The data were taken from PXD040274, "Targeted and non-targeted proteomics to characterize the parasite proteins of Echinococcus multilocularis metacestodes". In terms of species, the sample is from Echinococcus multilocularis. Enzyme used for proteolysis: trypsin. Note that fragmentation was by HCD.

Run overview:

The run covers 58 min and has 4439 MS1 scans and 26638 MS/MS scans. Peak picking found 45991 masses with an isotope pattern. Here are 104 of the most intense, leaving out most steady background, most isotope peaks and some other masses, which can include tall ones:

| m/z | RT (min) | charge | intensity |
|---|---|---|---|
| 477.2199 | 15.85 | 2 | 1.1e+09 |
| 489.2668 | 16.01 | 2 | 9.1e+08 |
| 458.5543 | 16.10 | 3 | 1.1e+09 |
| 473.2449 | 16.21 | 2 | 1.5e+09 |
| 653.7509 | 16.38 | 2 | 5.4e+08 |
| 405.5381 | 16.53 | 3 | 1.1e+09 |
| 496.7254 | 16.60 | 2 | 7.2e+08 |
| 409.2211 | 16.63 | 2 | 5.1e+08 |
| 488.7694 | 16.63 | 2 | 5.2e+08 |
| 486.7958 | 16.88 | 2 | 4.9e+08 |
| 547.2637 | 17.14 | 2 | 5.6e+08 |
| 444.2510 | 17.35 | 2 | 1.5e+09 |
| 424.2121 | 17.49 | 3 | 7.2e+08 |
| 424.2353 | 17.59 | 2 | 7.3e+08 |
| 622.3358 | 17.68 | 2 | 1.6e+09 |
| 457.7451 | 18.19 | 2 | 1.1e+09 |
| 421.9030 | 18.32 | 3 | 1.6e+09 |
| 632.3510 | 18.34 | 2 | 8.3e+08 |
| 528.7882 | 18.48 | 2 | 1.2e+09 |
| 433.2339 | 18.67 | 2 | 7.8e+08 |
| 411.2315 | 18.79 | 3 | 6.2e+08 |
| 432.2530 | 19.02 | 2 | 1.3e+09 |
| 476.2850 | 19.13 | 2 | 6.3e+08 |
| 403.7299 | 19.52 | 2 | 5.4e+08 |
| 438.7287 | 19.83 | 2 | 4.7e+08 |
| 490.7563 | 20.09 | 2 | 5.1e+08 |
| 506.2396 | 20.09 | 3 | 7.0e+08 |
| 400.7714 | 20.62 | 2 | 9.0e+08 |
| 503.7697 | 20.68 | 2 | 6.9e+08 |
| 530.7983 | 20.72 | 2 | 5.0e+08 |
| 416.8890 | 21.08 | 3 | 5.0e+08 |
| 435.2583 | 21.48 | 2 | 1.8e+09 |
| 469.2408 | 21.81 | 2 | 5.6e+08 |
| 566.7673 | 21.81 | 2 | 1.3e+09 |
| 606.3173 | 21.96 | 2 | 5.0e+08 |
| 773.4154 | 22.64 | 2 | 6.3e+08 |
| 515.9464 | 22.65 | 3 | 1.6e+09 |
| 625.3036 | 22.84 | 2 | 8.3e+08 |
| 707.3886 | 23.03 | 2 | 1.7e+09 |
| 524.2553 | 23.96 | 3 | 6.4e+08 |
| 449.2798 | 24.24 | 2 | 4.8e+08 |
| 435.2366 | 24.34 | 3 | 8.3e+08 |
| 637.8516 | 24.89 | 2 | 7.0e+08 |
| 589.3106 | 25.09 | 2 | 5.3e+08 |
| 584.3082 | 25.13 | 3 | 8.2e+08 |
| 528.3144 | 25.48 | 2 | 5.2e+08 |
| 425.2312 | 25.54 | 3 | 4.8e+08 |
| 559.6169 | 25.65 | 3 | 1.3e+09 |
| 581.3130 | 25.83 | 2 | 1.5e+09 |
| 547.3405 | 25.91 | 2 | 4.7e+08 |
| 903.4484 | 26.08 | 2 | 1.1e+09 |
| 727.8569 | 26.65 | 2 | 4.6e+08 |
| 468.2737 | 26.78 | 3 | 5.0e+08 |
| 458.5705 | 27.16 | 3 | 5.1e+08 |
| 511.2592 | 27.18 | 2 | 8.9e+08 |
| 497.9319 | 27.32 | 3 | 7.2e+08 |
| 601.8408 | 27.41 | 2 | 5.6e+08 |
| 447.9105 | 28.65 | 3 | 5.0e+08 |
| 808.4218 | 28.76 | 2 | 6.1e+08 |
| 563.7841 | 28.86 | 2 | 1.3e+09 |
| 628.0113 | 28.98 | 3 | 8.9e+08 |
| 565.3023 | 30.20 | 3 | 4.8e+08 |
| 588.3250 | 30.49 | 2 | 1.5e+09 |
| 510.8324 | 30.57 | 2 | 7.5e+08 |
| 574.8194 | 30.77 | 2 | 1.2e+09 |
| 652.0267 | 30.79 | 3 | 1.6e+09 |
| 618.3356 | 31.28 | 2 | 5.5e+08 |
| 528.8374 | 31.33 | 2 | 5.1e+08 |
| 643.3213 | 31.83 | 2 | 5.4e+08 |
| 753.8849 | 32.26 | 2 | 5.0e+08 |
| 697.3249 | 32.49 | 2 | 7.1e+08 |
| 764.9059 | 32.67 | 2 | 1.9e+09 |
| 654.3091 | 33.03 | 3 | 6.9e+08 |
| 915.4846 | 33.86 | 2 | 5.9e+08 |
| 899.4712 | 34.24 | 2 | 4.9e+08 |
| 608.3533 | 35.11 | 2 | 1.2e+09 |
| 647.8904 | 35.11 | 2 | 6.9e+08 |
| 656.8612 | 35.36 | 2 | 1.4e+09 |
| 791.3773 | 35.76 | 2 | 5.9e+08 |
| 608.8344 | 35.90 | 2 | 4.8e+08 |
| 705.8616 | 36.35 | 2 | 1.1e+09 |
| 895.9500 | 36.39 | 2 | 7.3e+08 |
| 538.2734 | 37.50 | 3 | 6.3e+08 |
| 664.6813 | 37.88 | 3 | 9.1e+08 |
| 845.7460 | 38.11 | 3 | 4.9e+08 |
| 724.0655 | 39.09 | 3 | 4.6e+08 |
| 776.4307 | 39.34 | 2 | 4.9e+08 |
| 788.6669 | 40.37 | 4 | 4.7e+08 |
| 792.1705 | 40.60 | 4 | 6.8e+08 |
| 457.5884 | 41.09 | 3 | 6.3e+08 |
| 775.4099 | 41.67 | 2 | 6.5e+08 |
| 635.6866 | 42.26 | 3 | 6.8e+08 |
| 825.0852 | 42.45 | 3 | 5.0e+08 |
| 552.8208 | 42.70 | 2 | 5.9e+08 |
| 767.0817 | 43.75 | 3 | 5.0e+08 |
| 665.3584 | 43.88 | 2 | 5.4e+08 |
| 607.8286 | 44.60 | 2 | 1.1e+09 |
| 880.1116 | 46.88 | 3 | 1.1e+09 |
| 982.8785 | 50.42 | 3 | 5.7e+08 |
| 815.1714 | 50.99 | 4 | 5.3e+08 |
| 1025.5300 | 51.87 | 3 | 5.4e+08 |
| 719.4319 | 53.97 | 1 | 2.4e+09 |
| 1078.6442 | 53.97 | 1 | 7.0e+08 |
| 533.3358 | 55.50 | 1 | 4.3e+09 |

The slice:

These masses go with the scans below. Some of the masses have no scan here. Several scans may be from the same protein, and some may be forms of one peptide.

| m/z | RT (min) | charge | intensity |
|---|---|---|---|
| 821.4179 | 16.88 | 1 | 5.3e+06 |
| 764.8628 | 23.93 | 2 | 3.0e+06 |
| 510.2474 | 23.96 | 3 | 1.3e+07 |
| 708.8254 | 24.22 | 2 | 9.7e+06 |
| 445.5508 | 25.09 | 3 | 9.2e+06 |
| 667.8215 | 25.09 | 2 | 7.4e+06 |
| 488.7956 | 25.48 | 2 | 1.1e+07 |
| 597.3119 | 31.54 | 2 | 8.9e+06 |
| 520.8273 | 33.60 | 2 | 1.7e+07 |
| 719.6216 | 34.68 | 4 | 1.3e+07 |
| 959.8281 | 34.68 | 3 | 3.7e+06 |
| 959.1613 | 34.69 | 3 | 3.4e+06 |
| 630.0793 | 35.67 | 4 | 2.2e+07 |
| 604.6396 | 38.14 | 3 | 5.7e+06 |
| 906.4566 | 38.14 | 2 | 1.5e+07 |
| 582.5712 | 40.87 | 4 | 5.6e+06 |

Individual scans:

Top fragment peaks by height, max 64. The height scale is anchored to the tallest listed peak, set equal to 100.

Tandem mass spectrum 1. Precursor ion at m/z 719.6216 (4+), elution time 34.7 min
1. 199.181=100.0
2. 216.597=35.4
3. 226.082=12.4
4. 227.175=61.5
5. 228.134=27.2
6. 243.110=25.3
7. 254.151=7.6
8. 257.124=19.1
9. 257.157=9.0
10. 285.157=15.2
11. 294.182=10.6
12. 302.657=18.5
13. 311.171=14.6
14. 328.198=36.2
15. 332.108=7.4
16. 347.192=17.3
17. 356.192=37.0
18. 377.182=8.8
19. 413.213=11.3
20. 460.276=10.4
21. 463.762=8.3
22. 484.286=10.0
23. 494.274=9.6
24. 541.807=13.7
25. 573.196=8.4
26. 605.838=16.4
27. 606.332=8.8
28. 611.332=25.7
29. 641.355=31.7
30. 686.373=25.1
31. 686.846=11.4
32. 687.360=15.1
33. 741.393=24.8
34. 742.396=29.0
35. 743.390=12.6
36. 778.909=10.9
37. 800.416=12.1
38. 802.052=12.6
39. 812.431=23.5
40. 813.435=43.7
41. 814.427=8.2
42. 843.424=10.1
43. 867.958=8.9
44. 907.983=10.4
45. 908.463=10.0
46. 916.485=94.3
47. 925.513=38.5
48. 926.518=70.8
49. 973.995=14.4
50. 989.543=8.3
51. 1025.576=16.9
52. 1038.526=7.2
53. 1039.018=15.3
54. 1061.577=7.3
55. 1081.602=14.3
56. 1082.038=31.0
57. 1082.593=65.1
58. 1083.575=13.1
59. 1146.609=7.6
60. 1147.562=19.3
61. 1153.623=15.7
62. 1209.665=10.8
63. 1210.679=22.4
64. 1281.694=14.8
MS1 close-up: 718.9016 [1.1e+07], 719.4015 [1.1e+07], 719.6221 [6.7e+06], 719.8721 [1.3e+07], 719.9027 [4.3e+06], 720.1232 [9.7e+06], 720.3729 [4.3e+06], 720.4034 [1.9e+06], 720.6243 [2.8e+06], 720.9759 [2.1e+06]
Peak annotations: y3 +AEK = 347.192; y4 +I = 460.276; y6 +PE = 686.373; y7 +N = 800.416; y15²⁺ = 867.958; y16²⁺ +P = 916.485; y16³⁺ = 611.332; y17²⁺ +D = 973.995; y19²⁺ +SE = 1082.038; y20²⁺ +M = 1147.562; b2 +LI = 227.175; b18²⁺ = 1038.526; y16-NH3²⁺ = 907.983; a2 = 199.181; int. SED = 332.108; b18²⁺+i = 1039.018
Best candidate: LILNQMSEDPSALREHLQNPEIAEK - 90%
Source protein: Stress-induced-phosphoprotein 1 (EmuJ_000264900, A0A087W2F4)
Further peaks fit a co-eluting peptide: GVAGAGVLAGFDKFK, 2+, precursor 718.90. Ions: b3 = 228.134; b4 = 285.157; y2 = 294.182; b5 = 356.192; b6 = 413.213; y6 = 741.393; y7 = 812.431; y8 = 925.513; y10 = 1081.602; y12 = 1209.665

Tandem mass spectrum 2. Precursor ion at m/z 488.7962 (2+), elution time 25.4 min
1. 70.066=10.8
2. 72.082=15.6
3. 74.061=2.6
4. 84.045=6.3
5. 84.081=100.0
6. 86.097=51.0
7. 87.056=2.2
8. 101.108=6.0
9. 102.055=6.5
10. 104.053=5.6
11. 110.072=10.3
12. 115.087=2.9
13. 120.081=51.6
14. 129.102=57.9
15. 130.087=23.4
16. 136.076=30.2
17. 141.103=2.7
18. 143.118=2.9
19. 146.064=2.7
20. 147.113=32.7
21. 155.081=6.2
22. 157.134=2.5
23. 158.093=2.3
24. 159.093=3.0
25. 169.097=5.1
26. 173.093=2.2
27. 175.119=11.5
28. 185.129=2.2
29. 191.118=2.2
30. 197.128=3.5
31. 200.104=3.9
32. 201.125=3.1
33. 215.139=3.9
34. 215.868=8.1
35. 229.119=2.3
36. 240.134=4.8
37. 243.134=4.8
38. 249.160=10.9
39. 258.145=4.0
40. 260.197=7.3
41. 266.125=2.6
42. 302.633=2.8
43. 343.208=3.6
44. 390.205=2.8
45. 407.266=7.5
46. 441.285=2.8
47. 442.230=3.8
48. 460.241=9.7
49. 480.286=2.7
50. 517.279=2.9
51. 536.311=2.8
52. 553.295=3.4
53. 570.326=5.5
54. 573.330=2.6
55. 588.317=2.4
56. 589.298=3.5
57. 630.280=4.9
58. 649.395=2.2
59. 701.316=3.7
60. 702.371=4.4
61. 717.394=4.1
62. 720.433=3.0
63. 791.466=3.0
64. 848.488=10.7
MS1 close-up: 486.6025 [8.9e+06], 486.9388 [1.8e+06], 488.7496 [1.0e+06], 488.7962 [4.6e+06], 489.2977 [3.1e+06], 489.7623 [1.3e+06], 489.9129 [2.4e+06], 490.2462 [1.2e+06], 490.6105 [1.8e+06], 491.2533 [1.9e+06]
Peak annotations: y1 +K = 147.113; y2 +L = 260.197; y3 +F = 407.266; y4 +E = 536.311; y5 +L = 649.395; y6 +A = 720.433; y7 +A = 791.466; y8 +G = 848.488; b5 = 441.285; b6 +E = 570.326; b7 +F = 717.394; y1-H2O = 129.102; y1-NH3 = 130.087; b2-NH3 = 169.097; b3-NH3 = 240.134; b6-NH3 = 553.295; a1 = 101.108; precursor-NH3²⁺ = 480.286; int. GAA = 200.104; int. LEF = 390.205; imm. E-H2O = 84.045; imm. K-NH3 = 84.081; imm. L/I = 86.097; imm. E = 102.055; imm. F = 120.081
Best candidate: KGAALEFLK - 99%
Source protein: Stress-induced-phosphoprotein 1 (EmuJ_000264900, A0A087W2F4)

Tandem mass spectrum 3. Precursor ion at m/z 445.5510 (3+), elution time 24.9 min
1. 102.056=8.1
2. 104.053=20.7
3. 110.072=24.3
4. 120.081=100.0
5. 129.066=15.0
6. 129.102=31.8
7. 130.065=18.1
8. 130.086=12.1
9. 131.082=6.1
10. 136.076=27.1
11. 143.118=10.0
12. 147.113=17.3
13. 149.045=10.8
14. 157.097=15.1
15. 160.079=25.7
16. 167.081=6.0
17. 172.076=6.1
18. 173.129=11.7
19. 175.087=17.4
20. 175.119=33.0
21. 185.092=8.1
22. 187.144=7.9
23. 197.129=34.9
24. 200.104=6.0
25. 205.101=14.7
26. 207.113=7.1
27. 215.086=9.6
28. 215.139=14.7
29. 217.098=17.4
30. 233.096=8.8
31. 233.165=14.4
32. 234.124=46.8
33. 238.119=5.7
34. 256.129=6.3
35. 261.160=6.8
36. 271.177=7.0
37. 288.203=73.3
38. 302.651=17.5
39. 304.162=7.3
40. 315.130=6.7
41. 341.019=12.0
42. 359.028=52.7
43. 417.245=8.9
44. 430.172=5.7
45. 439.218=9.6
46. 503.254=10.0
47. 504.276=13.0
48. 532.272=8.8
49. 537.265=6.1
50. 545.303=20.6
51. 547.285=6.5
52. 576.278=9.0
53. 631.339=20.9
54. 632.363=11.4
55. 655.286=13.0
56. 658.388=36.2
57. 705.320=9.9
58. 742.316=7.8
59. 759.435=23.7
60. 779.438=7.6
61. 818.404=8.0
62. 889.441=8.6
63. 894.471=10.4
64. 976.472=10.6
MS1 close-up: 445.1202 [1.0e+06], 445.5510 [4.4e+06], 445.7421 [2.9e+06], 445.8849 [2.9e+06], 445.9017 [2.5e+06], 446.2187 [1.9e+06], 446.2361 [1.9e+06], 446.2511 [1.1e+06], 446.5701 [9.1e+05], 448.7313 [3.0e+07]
Peak annotations: y1 +K = 147.113; y3 +YE = 439.218; y4 +H = 576.278; y5 +E = 705.320; y6 +I = 818.404; y7 +A = 889.441; y8 +S = 976.472; y9²⁺ +P = 537.265; y1-H2O = 129.102; y1-NH3 = 130.086; a2 = 234.124; int. PSA-H2O = 238.119; int. PSA = 256.129; int. EHY = 430.172; imm. E = 102.056; imm. H = 110.072; imm. F = 120.081; imm. Y = 136.076
Best candidate: NFPSAIEHYEK - 99%
Source protein: Stress-induced-phosphoprotein 1 (EmuJ_000264900, A0A087W2F4)
Further peaks fit a co-eluting peptide: MTLQELR, 2+, precursor 445.74. Ions: y1 = 175.119; b2 = 233.096; y2 = 288.203; y3 = 417.245; y4 = 545.303; y5 = 658.388; y6 = 759.435

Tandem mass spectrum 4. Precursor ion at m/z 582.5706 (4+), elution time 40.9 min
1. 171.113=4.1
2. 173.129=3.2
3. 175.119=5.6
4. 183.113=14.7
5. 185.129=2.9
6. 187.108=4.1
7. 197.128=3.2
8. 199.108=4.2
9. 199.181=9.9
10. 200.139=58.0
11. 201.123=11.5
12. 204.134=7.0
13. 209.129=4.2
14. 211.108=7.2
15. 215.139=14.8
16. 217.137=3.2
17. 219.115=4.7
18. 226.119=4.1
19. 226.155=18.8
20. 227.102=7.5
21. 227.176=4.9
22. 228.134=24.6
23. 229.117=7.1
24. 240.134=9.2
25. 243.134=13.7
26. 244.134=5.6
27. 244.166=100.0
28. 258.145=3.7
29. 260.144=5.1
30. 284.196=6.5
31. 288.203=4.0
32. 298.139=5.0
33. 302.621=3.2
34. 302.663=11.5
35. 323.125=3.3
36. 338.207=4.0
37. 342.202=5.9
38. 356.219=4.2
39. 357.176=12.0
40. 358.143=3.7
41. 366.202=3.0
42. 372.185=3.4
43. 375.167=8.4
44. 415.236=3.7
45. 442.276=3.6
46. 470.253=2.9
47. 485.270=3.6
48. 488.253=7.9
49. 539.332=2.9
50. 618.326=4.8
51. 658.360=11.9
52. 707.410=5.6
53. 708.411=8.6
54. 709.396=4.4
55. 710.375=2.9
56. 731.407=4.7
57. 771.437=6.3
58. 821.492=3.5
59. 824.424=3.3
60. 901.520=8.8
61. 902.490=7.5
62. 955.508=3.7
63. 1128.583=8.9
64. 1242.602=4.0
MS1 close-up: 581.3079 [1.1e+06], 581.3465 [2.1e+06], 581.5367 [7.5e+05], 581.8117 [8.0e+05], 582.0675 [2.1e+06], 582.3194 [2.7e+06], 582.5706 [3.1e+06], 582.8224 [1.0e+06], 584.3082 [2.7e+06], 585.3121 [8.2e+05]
Peak annotations: y2 +PK = 244.166; y5 +MKD = 618.326; y6 +L = 731.407; y8 +GL = 901.520; b2 +NL = 228.134; b3 +E = 357.176; b4 +L = 470.253; y2-H2O = 226.155; b2-NH3 = 211.108; a2 = 200.139; int. LGL = 284.196; int. LEL-H2O = 338.207; int. LEL = 356.219; int. PEM = 358.143; int. EKN = 372.185; int. MKD = 375.167; int. MLGL = 415.236; int. LEKN = 485.270; int. LMKD = 488.253
Best candidate: NLELLEKNPEMLGLLMKDPK selected as M+2 - 85% or NLELLEKN[+0.9840]PEMLGLLMKDPK selected as M+1 - 5%
Source protein: Stress-induced-phosphoprotein 1 (EmuJ_000264900, A0A087W2F4)

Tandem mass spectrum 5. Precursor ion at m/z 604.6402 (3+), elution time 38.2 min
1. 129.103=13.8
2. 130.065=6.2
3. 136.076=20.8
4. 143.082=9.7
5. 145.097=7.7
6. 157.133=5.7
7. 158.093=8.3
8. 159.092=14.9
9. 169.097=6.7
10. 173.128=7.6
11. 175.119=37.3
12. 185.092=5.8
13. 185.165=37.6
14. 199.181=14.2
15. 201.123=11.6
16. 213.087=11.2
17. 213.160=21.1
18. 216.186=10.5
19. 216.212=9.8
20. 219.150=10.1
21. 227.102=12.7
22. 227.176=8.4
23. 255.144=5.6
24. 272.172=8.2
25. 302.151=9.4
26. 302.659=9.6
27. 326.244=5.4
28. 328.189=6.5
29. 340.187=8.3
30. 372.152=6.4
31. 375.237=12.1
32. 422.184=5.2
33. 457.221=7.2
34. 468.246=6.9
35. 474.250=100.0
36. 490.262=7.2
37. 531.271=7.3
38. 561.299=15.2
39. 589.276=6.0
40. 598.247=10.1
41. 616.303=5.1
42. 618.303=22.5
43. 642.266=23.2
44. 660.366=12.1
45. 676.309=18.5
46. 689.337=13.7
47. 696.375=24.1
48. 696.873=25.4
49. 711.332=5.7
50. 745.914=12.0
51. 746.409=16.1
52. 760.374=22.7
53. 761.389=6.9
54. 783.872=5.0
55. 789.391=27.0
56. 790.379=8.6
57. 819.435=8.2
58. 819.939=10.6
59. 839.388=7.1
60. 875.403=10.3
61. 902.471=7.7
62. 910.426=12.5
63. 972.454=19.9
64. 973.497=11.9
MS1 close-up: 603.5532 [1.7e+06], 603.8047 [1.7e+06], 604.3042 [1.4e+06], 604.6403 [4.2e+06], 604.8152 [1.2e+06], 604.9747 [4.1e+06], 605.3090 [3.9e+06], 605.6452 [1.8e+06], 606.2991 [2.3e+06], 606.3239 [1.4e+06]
Peak annotations: y1 +R = 175.119; y4 +PAM = 474.250; y5 +D = 589.276; y6 +S = 676.309; y7 +L = 789.391; y8 +I = 902.471; b2 +AA = 143.082; b4 +ND = 372.152; b6 +PE = 598.247; b7 +I = 711.332; b8 +Q = 839.388; b9 +A = 910.426; y1-NH3 = 158.093; y4-NH3 = 457.221; int. PEI = 340.187; int. PEIQ = 468.246
Best candidate: AANDPEIQAILSDPAMR - 99%
Source protein: Stress-induced-phosphoprotein 1 (EmuJ_000264900, A0A087W2F4)
Further peaks fit a co-eluting peptide: KPGMTRDDLFSMNASVVADLSR, 4+, precursor 603.30. Ions: y3 = 375.237; y4 = 490.262; y5 = 561.299; y6 = 660.366

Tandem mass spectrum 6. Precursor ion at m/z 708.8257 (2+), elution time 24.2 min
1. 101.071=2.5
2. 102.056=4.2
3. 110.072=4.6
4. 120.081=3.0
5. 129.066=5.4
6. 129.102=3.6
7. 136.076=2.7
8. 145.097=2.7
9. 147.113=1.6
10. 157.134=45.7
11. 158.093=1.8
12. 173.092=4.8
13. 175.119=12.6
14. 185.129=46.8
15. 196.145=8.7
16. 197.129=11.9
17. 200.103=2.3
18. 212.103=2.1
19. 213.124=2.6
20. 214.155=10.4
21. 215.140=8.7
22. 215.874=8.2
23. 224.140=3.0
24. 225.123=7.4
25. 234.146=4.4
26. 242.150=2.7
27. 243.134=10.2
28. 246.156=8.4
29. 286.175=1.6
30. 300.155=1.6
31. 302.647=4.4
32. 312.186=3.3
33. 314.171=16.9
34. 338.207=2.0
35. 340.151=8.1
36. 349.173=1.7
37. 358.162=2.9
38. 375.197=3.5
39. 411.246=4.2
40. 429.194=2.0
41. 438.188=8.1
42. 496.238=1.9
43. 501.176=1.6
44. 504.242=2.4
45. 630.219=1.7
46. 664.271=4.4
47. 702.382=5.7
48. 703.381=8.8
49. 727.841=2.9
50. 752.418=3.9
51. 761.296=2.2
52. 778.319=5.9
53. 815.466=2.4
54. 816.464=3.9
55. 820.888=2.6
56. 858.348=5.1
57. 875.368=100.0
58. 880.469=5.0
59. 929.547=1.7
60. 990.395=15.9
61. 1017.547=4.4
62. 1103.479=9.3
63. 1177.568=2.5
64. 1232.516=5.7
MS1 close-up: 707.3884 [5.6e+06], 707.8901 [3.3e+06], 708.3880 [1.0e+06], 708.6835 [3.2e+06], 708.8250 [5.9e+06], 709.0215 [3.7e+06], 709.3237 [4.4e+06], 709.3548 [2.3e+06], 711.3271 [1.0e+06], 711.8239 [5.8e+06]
Peak annotations: y1 +R = 175.119; y2 +A = 246.156; y3 +E = 375.197; y4 +E = 504.242; y5 +C[+57.0215] = 664.271; y6 +N = 778.319; y7 +P = 875.368; y7²⁺ = 438.188; y8 +D = 990.395; y9 +L = 1103.479; y10 +E = 1232.516; b2 +AL = 185.129; b3 +E = 314.171; y1-NH3 = 158.093; y6-NH3 = 761.296; y7-NH3 = 858.348; a2 = 157.134; a3 = 286.175; int. PN = 212.103; int. LE-CO = 215.140; int. LE-H2O = 225.123; int. LE = 243.134; int. ELD-H2O = 340.151; int. ELD = 358.162; int. PNC[+57.0215]E = 501.176; int. PNC[+57.0215]EE = 630.219; imm. E = 102.056
Best candidate: ALELDPNC[+57.0215]EEAR - 99%
Source protein: Stress-induced-phosphoprotein 1 (EmuJ_000264900, A0A087W2F4)

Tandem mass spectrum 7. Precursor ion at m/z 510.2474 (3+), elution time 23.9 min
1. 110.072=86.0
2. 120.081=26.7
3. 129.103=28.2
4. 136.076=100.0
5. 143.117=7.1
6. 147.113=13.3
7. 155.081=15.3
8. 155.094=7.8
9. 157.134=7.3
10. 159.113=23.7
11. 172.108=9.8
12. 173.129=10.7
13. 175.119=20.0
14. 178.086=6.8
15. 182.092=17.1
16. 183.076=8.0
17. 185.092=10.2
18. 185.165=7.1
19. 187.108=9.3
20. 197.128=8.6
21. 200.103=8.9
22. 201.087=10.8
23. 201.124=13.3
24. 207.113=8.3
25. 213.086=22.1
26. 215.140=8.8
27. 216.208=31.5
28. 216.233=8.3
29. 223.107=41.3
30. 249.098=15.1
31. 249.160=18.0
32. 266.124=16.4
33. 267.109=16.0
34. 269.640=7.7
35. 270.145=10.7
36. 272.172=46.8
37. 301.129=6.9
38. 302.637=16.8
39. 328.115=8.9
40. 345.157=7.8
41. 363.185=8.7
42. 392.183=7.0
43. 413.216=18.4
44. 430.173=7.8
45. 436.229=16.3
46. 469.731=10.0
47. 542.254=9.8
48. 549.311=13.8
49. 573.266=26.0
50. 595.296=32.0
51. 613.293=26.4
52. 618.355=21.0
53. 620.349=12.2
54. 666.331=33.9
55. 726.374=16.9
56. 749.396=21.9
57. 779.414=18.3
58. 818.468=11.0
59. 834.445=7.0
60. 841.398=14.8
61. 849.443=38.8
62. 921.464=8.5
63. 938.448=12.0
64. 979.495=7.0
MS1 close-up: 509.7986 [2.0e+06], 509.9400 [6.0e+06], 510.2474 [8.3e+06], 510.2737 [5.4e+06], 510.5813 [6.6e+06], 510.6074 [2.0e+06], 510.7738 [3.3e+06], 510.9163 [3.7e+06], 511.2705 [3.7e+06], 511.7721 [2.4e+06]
Peak annotations: y1 +K = 147.113; y3 +HE = 413.216; y3²⁺ = 207.113; y4 +E = 542.254; y5 +A = 613.293; y6 +L = 726.374; y7 +D = 841.398; y8 +P = 938.448; y8²⁺ = 469.731; b2 +QA = 200.103; y1-H2O = 129.103; b2-H2O = 182.092; b2-NH3 = 183.076; b3-H2O = 345.157; b5-H2O = 573.266; a2 = 172.108; int. DPD = 328.115; int. YID = 392.183; imm. H = 110.072; imm. Y = 136.076
Best candidate: QAYIDPDLAEHEK - 99%
Source protein: Stress-induced-phosphoprotein 1 (EmuJ_000264900, A0A087W2F4)
Further peaks fit a co-eluting peptide: HQAVLAEIAGHEPR, 3+, precursor 509.94. Ions: y1 = 175.119; b2 = 266.124; y2 = 272.172; b4 = 436.229; b5 = 549.311; y5 = 595.296; b6 = 620.349; y6 = 666.331; b7 = 749.396; y7 = 779.414; y9 = 979.495

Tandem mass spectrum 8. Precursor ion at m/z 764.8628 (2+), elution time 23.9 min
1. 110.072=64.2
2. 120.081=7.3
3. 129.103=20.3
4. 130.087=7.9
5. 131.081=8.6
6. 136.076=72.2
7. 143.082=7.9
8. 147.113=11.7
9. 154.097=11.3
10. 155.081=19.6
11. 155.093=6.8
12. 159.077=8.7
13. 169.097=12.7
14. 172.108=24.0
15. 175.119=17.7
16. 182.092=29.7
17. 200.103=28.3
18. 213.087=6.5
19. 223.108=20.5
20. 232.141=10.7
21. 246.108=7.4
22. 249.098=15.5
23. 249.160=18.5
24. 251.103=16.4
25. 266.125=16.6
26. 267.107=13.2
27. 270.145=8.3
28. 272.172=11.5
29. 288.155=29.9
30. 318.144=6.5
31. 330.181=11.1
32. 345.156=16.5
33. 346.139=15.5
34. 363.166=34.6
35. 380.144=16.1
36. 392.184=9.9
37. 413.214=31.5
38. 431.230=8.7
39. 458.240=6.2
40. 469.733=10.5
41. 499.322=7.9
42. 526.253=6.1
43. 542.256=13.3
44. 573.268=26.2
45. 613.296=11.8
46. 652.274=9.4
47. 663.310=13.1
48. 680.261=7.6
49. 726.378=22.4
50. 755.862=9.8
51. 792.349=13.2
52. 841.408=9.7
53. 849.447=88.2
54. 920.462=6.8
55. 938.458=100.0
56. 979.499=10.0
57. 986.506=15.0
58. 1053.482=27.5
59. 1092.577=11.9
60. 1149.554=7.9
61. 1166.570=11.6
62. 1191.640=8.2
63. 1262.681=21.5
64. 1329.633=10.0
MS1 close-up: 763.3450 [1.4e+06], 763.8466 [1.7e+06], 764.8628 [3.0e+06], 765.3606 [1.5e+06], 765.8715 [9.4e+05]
Same neutral mass as scan 7, at another charge and at about the same time. Recurring here: scan 7's y1, y3, y4, y5, y6, y7, y8 and y8²⁺.
Peak annotations: y1 +K = 147.113; y3 +HE = 413.214; y4 +E = 542.256; y5 +A = 613.296; y6 +L = 726.378; y7 +D = 841.408; y8 +P = 938.458; y8²⁺ = 469.733; y9 +D = 1053.482; y10 +I = 1166.570; y11 +Y = 1329.633; b2 +QA = 200.103; b3 +Y = 363.166; y1-H2O = 129.103; y1-NH3 = 130.087; b2-H2O = 182.092; b3-H2O = 345.156; b3-NH3 = 346.139; b4-H2O = 458.240; b5-H2O = 573.268; a2 = 172.108; precursor-H2O²⁺ = 755.862; int. DP = 213.087; int. EH-H2O = 249.098; int. EH = 267.107; int. YID = 392.184; int. PDLAE = 526.253; int. PDLAEH = 663.310; imm. H = 110.072; imm. Y = 136.076
Best candidate: QAYIDPDLAEHEK - 90%
Source protein: Stress-induced-phosphoprotein 1 (EmuJ_000264900, A0A087W2F4)

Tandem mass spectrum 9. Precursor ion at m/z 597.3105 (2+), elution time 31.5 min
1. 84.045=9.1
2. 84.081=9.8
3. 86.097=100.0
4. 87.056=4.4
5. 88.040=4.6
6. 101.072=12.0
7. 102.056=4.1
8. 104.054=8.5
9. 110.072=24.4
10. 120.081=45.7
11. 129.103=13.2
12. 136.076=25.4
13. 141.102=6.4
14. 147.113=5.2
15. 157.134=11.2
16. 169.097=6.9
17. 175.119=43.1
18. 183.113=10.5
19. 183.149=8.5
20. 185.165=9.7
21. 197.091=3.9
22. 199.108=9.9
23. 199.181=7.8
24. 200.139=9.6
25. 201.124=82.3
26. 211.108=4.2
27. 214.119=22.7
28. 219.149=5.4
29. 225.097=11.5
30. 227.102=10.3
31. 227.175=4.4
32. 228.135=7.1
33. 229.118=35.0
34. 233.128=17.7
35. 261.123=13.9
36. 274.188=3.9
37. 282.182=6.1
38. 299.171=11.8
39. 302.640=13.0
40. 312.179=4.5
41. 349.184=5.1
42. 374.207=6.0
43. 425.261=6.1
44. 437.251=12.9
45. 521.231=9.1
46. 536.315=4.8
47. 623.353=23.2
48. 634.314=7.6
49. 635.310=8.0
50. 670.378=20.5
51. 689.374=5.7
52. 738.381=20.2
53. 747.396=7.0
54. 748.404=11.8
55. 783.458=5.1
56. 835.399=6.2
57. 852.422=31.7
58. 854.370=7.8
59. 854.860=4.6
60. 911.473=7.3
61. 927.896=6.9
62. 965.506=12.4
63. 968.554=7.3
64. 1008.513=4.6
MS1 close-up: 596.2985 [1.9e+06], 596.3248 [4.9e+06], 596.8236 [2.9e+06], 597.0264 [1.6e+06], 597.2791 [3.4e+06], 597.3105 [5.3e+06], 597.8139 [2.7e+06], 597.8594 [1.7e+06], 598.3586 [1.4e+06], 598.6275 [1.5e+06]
Peak annotations: y1 +R = 175.119; y2 +V = 274.188; y3 +Y = 437.251; y4 +V = 536.315; y5 +S = 623.353; y5²⁺ = 312.179; y6 +D = 738.381; y7 +N = 852.422; y8 +L = 965.506; b2 +DL = 229.118; y7-NH3 = 835.399; b2-H2O = 211.108; a1 = 88.040; a2 = 201.124; int. LL-CO = 199.181; int. LN-CO = 200.139; int. LL = 227.175; int. LN = 228.135; imm. L/I = 86.097; imm. N = 87.056; imm. Y = 136.076
Best candidate: DLLNDSVYVR - 99%
Source protein: Stress-induced-phosphoprotein 1 (EmuJ_000264900, A0A087W2F4)

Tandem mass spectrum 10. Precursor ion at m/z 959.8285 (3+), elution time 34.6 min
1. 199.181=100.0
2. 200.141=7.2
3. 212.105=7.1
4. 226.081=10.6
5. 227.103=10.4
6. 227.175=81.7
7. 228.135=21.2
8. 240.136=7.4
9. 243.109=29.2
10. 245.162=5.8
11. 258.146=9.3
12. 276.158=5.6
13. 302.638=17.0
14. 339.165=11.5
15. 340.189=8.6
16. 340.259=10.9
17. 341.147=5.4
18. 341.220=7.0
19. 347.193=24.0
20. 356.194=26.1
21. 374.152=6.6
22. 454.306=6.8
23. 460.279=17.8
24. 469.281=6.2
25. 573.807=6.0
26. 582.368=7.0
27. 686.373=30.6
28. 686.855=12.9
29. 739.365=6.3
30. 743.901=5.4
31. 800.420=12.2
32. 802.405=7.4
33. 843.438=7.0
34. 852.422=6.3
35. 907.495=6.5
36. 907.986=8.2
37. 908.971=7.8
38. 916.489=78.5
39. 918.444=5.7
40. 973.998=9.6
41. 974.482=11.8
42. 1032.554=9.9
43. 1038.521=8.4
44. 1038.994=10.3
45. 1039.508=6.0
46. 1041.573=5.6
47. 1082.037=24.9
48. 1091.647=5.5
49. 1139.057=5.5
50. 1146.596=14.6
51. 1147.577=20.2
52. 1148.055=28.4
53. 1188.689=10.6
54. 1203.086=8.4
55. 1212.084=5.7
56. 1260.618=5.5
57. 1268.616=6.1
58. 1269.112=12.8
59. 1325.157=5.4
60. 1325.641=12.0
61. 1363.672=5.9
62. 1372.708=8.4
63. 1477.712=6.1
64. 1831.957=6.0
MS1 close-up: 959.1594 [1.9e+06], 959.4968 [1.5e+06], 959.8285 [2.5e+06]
Peak annotations: y2 +EK = 276.158; y3 +A = 347.193; y4 +I = 460.279; y6 +PE = 686.373; y9 +LQN = 1041.573; y16 = 1831.957; y16²⁺ = 916.489; y17²⁺ +D = 973.998; y19²⁺ +SE = 1082.037; y20²⁺ +M = 1147.577; y22²⁺ +NQ = 1268.616; y23²⁺ +L = 1325.157; b2 +LI = 227.175; b3 +L = 340.259; b4 +N = 454.306; b5 +Q = 582.368; b7 +MS = 800.420; b18²⁺ = 1038.521; y2-H2O = 258.146; y16-H2O²⁺ = 907.495; y16-NH3²⁺ = 907.986; y20-NH3²⁺ = 1139.057; y21-NH3²⁺ = 1203.086; y24-H2O²⁺ = 1372.708; b16-H2O²⁺ = 908.971; a2 = 199.181; int. LN-CO = 200.141; int. NP = 212.105; int. PE = 227.103; int. LN = 228.135; int. NQ = 243.109; int. PEI = 340.189; int. NPE = 341.147; int. ILN = 341.220; int. LNQ = 356.194; int. NQM = 374.152; int. ILNQ = 469.281; y22²⁺+i = 1269.112
Best candidate: LILNQMSEDPSALREHLQNPEIAEK selected as M+2 - 98%
Source protein: Stress-induced-phosphoprotein 1 (EmuJ_000264900, A0A087W2F4)

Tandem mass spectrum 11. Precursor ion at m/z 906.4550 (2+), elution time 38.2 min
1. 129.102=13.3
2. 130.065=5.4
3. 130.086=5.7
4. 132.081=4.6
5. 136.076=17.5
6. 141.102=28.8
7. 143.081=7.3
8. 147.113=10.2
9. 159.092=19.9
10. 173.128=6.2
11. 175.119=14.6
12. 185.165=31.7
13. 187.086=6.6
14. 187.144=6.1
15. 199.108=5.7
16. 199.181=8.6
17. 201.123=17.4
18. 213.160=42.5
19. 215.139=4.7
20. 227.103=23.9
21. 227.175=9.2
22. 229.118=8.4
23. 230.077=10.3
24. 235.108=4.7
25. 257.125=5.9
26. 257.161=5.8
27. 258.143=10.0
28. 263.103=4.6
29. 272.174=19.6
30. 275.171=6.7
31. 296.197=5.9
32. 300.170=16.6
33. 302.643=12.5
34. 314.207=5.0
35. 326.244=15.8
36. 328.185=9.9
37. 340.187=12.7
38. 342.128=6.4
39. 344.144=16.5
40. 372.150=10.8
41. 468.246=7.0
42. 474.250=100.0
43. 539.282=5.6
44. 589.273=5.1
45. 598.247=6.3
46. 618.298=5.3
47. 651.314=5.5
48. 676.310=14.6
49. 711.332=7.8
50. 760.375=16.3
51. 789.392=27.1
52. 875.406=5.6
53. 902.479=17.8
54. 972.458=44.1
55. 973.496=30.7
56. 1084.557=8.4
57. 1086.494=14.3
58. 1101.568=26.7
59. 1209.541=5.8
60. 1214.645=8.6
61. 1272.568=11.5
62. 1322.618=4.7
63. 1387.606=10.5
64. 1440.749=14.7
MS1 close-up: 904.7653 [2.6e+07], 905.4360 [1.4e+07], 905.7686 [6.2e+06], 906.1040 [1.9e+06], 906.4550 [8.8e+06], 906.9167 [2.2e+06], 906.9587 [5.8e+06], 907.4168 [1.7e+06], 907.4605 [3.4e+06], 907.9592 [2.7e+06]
Same neutral mass as scan 5, at another charge and at about the same time. The peaks in common include scan 5's b6, b7, y1, y4, y5, y6, y7 and y8.
Peak annotations: y1 +R = 175.119; y4 +PAM = 474.250; y5 +D = 589.273; y6 +S = 676.310; y7 +L = 789.392; y8 +I = 902.479; y10 +QA = 1101.568; y11 +I = 1214.645; y13 +PE = 1440.749; b2 +AA = 143.081; b3 +N = 257.125; b4 +D = 372.150; b6 +PE = 598.247; b7 +I = 711.332; y10-NH3 = 1084.557; int. ILS-H2O = 296.197; int. ILS = 314.207; int. PEI = 340.187; int. DPE = 342.128; int. PEIQ = 468.246; int. PEIQA = 539.282
Best candidate: AANDPEIQAILSDPAMR - 99%
Source protein: Stress-induced-phosphoprotein 1 (EmuJ_000264900, A0A087W2F4)

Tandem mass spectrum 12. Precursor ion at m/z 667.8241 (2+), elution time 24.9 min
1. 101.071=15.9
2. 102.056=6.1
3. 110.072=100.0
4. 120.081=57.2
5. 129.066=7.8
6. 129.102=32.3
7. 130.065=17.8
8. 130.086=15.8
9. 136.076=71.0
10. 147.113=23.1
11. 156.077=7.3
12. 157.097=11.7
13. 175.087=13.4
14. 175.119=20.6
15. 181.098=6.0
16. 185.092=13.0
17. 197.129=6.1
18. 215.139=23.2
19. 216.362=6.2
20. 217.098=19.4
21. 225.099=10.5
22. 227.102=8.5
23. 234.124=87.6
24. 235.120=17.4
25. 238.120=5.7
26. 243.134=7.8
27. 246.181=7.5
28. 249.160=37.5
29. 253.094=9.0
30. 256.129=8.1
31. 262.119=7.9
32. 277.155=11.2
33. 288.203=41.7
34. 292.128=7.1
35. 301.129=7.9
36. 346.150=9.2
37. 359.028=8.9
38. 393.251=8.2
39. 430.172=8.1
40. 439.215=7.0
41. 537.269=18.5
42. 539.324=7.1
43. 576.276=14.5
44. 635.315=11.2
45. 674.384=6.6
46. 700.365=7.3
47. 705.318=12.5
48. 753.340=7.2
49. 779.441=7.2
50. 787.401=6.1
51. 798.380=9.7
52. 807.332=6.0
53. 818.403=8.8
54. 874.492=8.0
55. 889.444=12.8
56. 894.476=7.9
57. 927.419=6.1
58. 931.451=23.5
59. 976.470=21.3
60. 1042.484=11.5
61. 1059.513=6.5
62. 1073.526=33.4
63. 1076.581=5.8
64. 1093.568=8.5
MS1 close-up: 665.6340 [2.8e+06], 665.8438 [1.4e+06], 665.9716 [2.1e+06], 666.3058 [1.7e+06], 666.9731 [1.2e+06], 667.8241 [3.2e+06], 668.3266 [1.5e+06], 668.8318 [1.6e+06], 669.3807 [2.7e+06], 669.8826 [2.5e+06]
The same neutral mass as scan 3, at another charge and at about the same time. Shared peaks include that scan's y1, y3, y4, y5, y6, y7, y8 and y9²⁺.
Peak annotations: y1 +K = 147.113; y3 +YE = 439.215; y4 +H = 576.276; y5 +E = 705.318; y6 +I = 818.403; y7 +A = 889.444; y8 +S = 976.470; y9 +P = 1073.526; y9²⁺ = 537.269; b2 +NF = 262.119; y1-H2O = 129.102; y1-NH3 = 130.086; a2 = 234.124; int. PS-CO = 157.097; int. PS = 185.092; int. IE-CO = 215.139; int. PSA-H2O = 238.120; int. IE = 243.134; int. PSA = 256.129; int. HY = 301.129; int. EHY = 430.172; int. PSAIEH = 635.315; imm. E = 102.056; imm. H = 110.072; imm. F = 120.081; imm. Y = 136.076
Best candidate: NFPSAIEHYEK - 99%
Source protein: Stress-induced-phosphoprotein 1 (EmuJ_000264900, A0A087W2F4)
Further peaks fit a co-eluting peptide: IYQGSSGSYFVK, 2+, precursor 668.33. Ions: y2 = 246.181; b2 = 277.155; y3 = 393.251; y6 = 700.365; y7 = 787.401; y9 = 931.451; y10 = 1059.513

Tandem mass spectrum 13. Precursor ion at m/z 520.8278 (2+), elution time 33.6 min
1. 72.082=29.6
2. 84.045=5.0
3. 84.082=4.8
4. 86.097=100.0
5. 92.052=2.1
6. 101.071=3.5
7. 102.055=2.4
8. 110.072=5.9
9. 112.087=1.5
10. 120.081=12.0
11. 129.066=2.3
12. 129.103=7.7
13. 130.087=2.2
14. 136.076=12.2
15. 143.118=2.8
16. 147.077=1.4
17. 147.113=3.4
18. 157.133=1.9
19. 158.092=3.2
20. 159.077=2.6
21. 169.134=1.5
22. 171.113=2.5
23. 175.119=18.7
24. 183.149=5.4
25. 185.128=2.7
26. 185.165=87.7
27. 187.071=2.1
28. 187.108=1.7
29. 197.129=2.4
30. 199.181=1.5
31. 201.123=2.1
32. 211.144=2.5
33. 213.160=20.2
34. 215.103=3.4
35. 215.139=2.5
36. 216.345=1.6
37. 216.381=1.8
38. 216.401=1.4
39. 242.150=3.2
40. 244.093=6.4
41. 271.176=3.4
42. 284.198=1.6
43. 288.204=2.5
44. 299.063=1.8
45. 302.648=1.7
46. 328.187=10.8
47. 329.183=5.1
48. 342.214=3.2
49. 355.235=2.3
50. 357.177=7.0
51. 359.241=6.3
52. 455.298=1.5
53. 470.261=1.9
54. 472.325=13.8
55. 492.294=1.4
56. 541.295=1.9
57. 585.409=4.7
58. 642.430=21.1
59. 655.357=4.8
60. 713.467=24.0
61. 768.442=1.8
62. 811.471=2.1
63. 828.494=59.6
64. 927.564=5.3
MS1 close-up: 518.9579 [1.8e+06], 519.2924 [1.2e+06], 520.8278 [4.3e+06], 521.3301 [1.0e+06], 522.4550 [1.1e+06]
Peak annotations: y1 +R = 175.119; y2 +L = 288.204; y3 +A = 359.241; y4 +I = 472.325; y5 +I = 585.409; y6 +G = 642.430; y7 +A = 713.467; y8 +D = 828.494; y9 +V = 927.564; b2 +LV = 213.160; b3 +D = 328.187; y1-NH3 = 158.092; y2-NH3 = 271.176; y3-NH3 = 342.214; y4-NH3 = 455.298; y8-NH3 = 811.471; a2 = 185.165; int. AG-CO = 101.071; int. AG = 129.066; int. GI-CO = 143.118; int. IA-CO = 157.133; int. DA-CO = 159.077; int. GI = 171.113; int. IA = 185.128; int. DA = 187.071; int. VD-CO = 187.108; int. VD = 215.103; int. AGI = 242.150; int. DAG = 244.093; int. GII = 284.198; int. AGII = 355.235; int. DAGI = 357.177; imm. V = 72.082; imm. L/I = 86.097; imm. R-NH3 = 112.087
Best candidate: LVDAGIIALR - 99%
Source protein: Stress-induced-phosphoprotein 1 (EmuJ_000264900, A0A087W2F4)

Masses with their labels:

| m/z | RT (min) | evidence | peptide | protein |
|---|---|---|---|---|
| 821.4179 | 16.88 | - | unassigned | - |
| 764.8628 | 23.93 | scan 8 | QAYIDPDLAEHEK | Stress-induced-phosphoprotein 1 (A0A087W2F4) |
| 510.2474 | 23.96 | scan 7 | QAYIDPDLAEHEK | Stress-induced-phosphoprotein 1 (A0A087W2F4) |
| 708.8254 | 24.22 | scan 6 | ALELDPNC[+57.0215]EEAR | Stress-induced-phosphoprotein 1 (A0A087W2F4) |
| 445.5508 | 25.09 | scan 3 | NFPSAIEHYEK | Stress-induced-phosphoprotein 1 (A0A087W2F4) |
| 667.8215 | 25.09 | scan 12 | NFPSAIEHYEK | Stress-induced-phosphoprotein 1 (A0A087W2F4) |
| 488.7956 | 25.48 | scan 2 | KGAALEFLK | Stress-induced-phosphoprotein 1 (A0A087W2F4) |
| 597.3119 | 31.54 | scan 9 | DLLNDSVYVR | Stress-induced-phosphoprotein 1 (A0A087W2F4) |
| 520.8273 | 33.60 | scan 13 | LVDAGIIALR | Stress-induced-phosphoprotein 1 (A0A087W2F4) |
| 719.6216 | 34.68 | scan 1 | LILNQMSEDPSALREHLQNPEIAEK | Stress-induced-phosphoprotein 1 (A0A087W2F4) |
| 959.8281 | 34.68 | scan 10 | LILNQMSEDPSALREHLQNPEIAEK selected as M+2 | Stress-induced-phosphoprotein 1 (A0A087W2F4) |
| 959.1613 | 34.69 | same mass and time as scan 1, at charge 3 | LILNQMSEDPSALREHLQNPEIAEK | Stress-induced-phosphoprotein 1 (A0A087W2F4) |
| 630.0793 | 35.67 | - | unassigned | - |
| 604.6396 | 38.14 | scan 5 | AANDPEIQAILSDPAMR | Stress-induced-phosphoprotein 1 (A0A087W2F4) |
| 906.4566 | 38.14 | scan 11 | AANDPEIQAILSDPAMR | Stress-induced-phosphoprotein 1 (A0A087W2F4) |
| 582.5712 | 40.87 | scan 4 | NLELLEKNPEMLGLLMKDPK selected as M+2 | Stress-induced-phosphoprotein 1 (A0A087W2F4) |

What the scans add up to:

- Scans 1, 2, 3, 4, 5, 6, 7, 8, 9, 10, 11, 12 and 13: 9 peptides of Stress-induced-phosphoprotein 1 (EmuJ_000264900, A0A087W2F4). These scans cover residues 120-128, 178-207, 269-279, 381-393, 483-494, 514-555 and 559-568 of its 568 residues.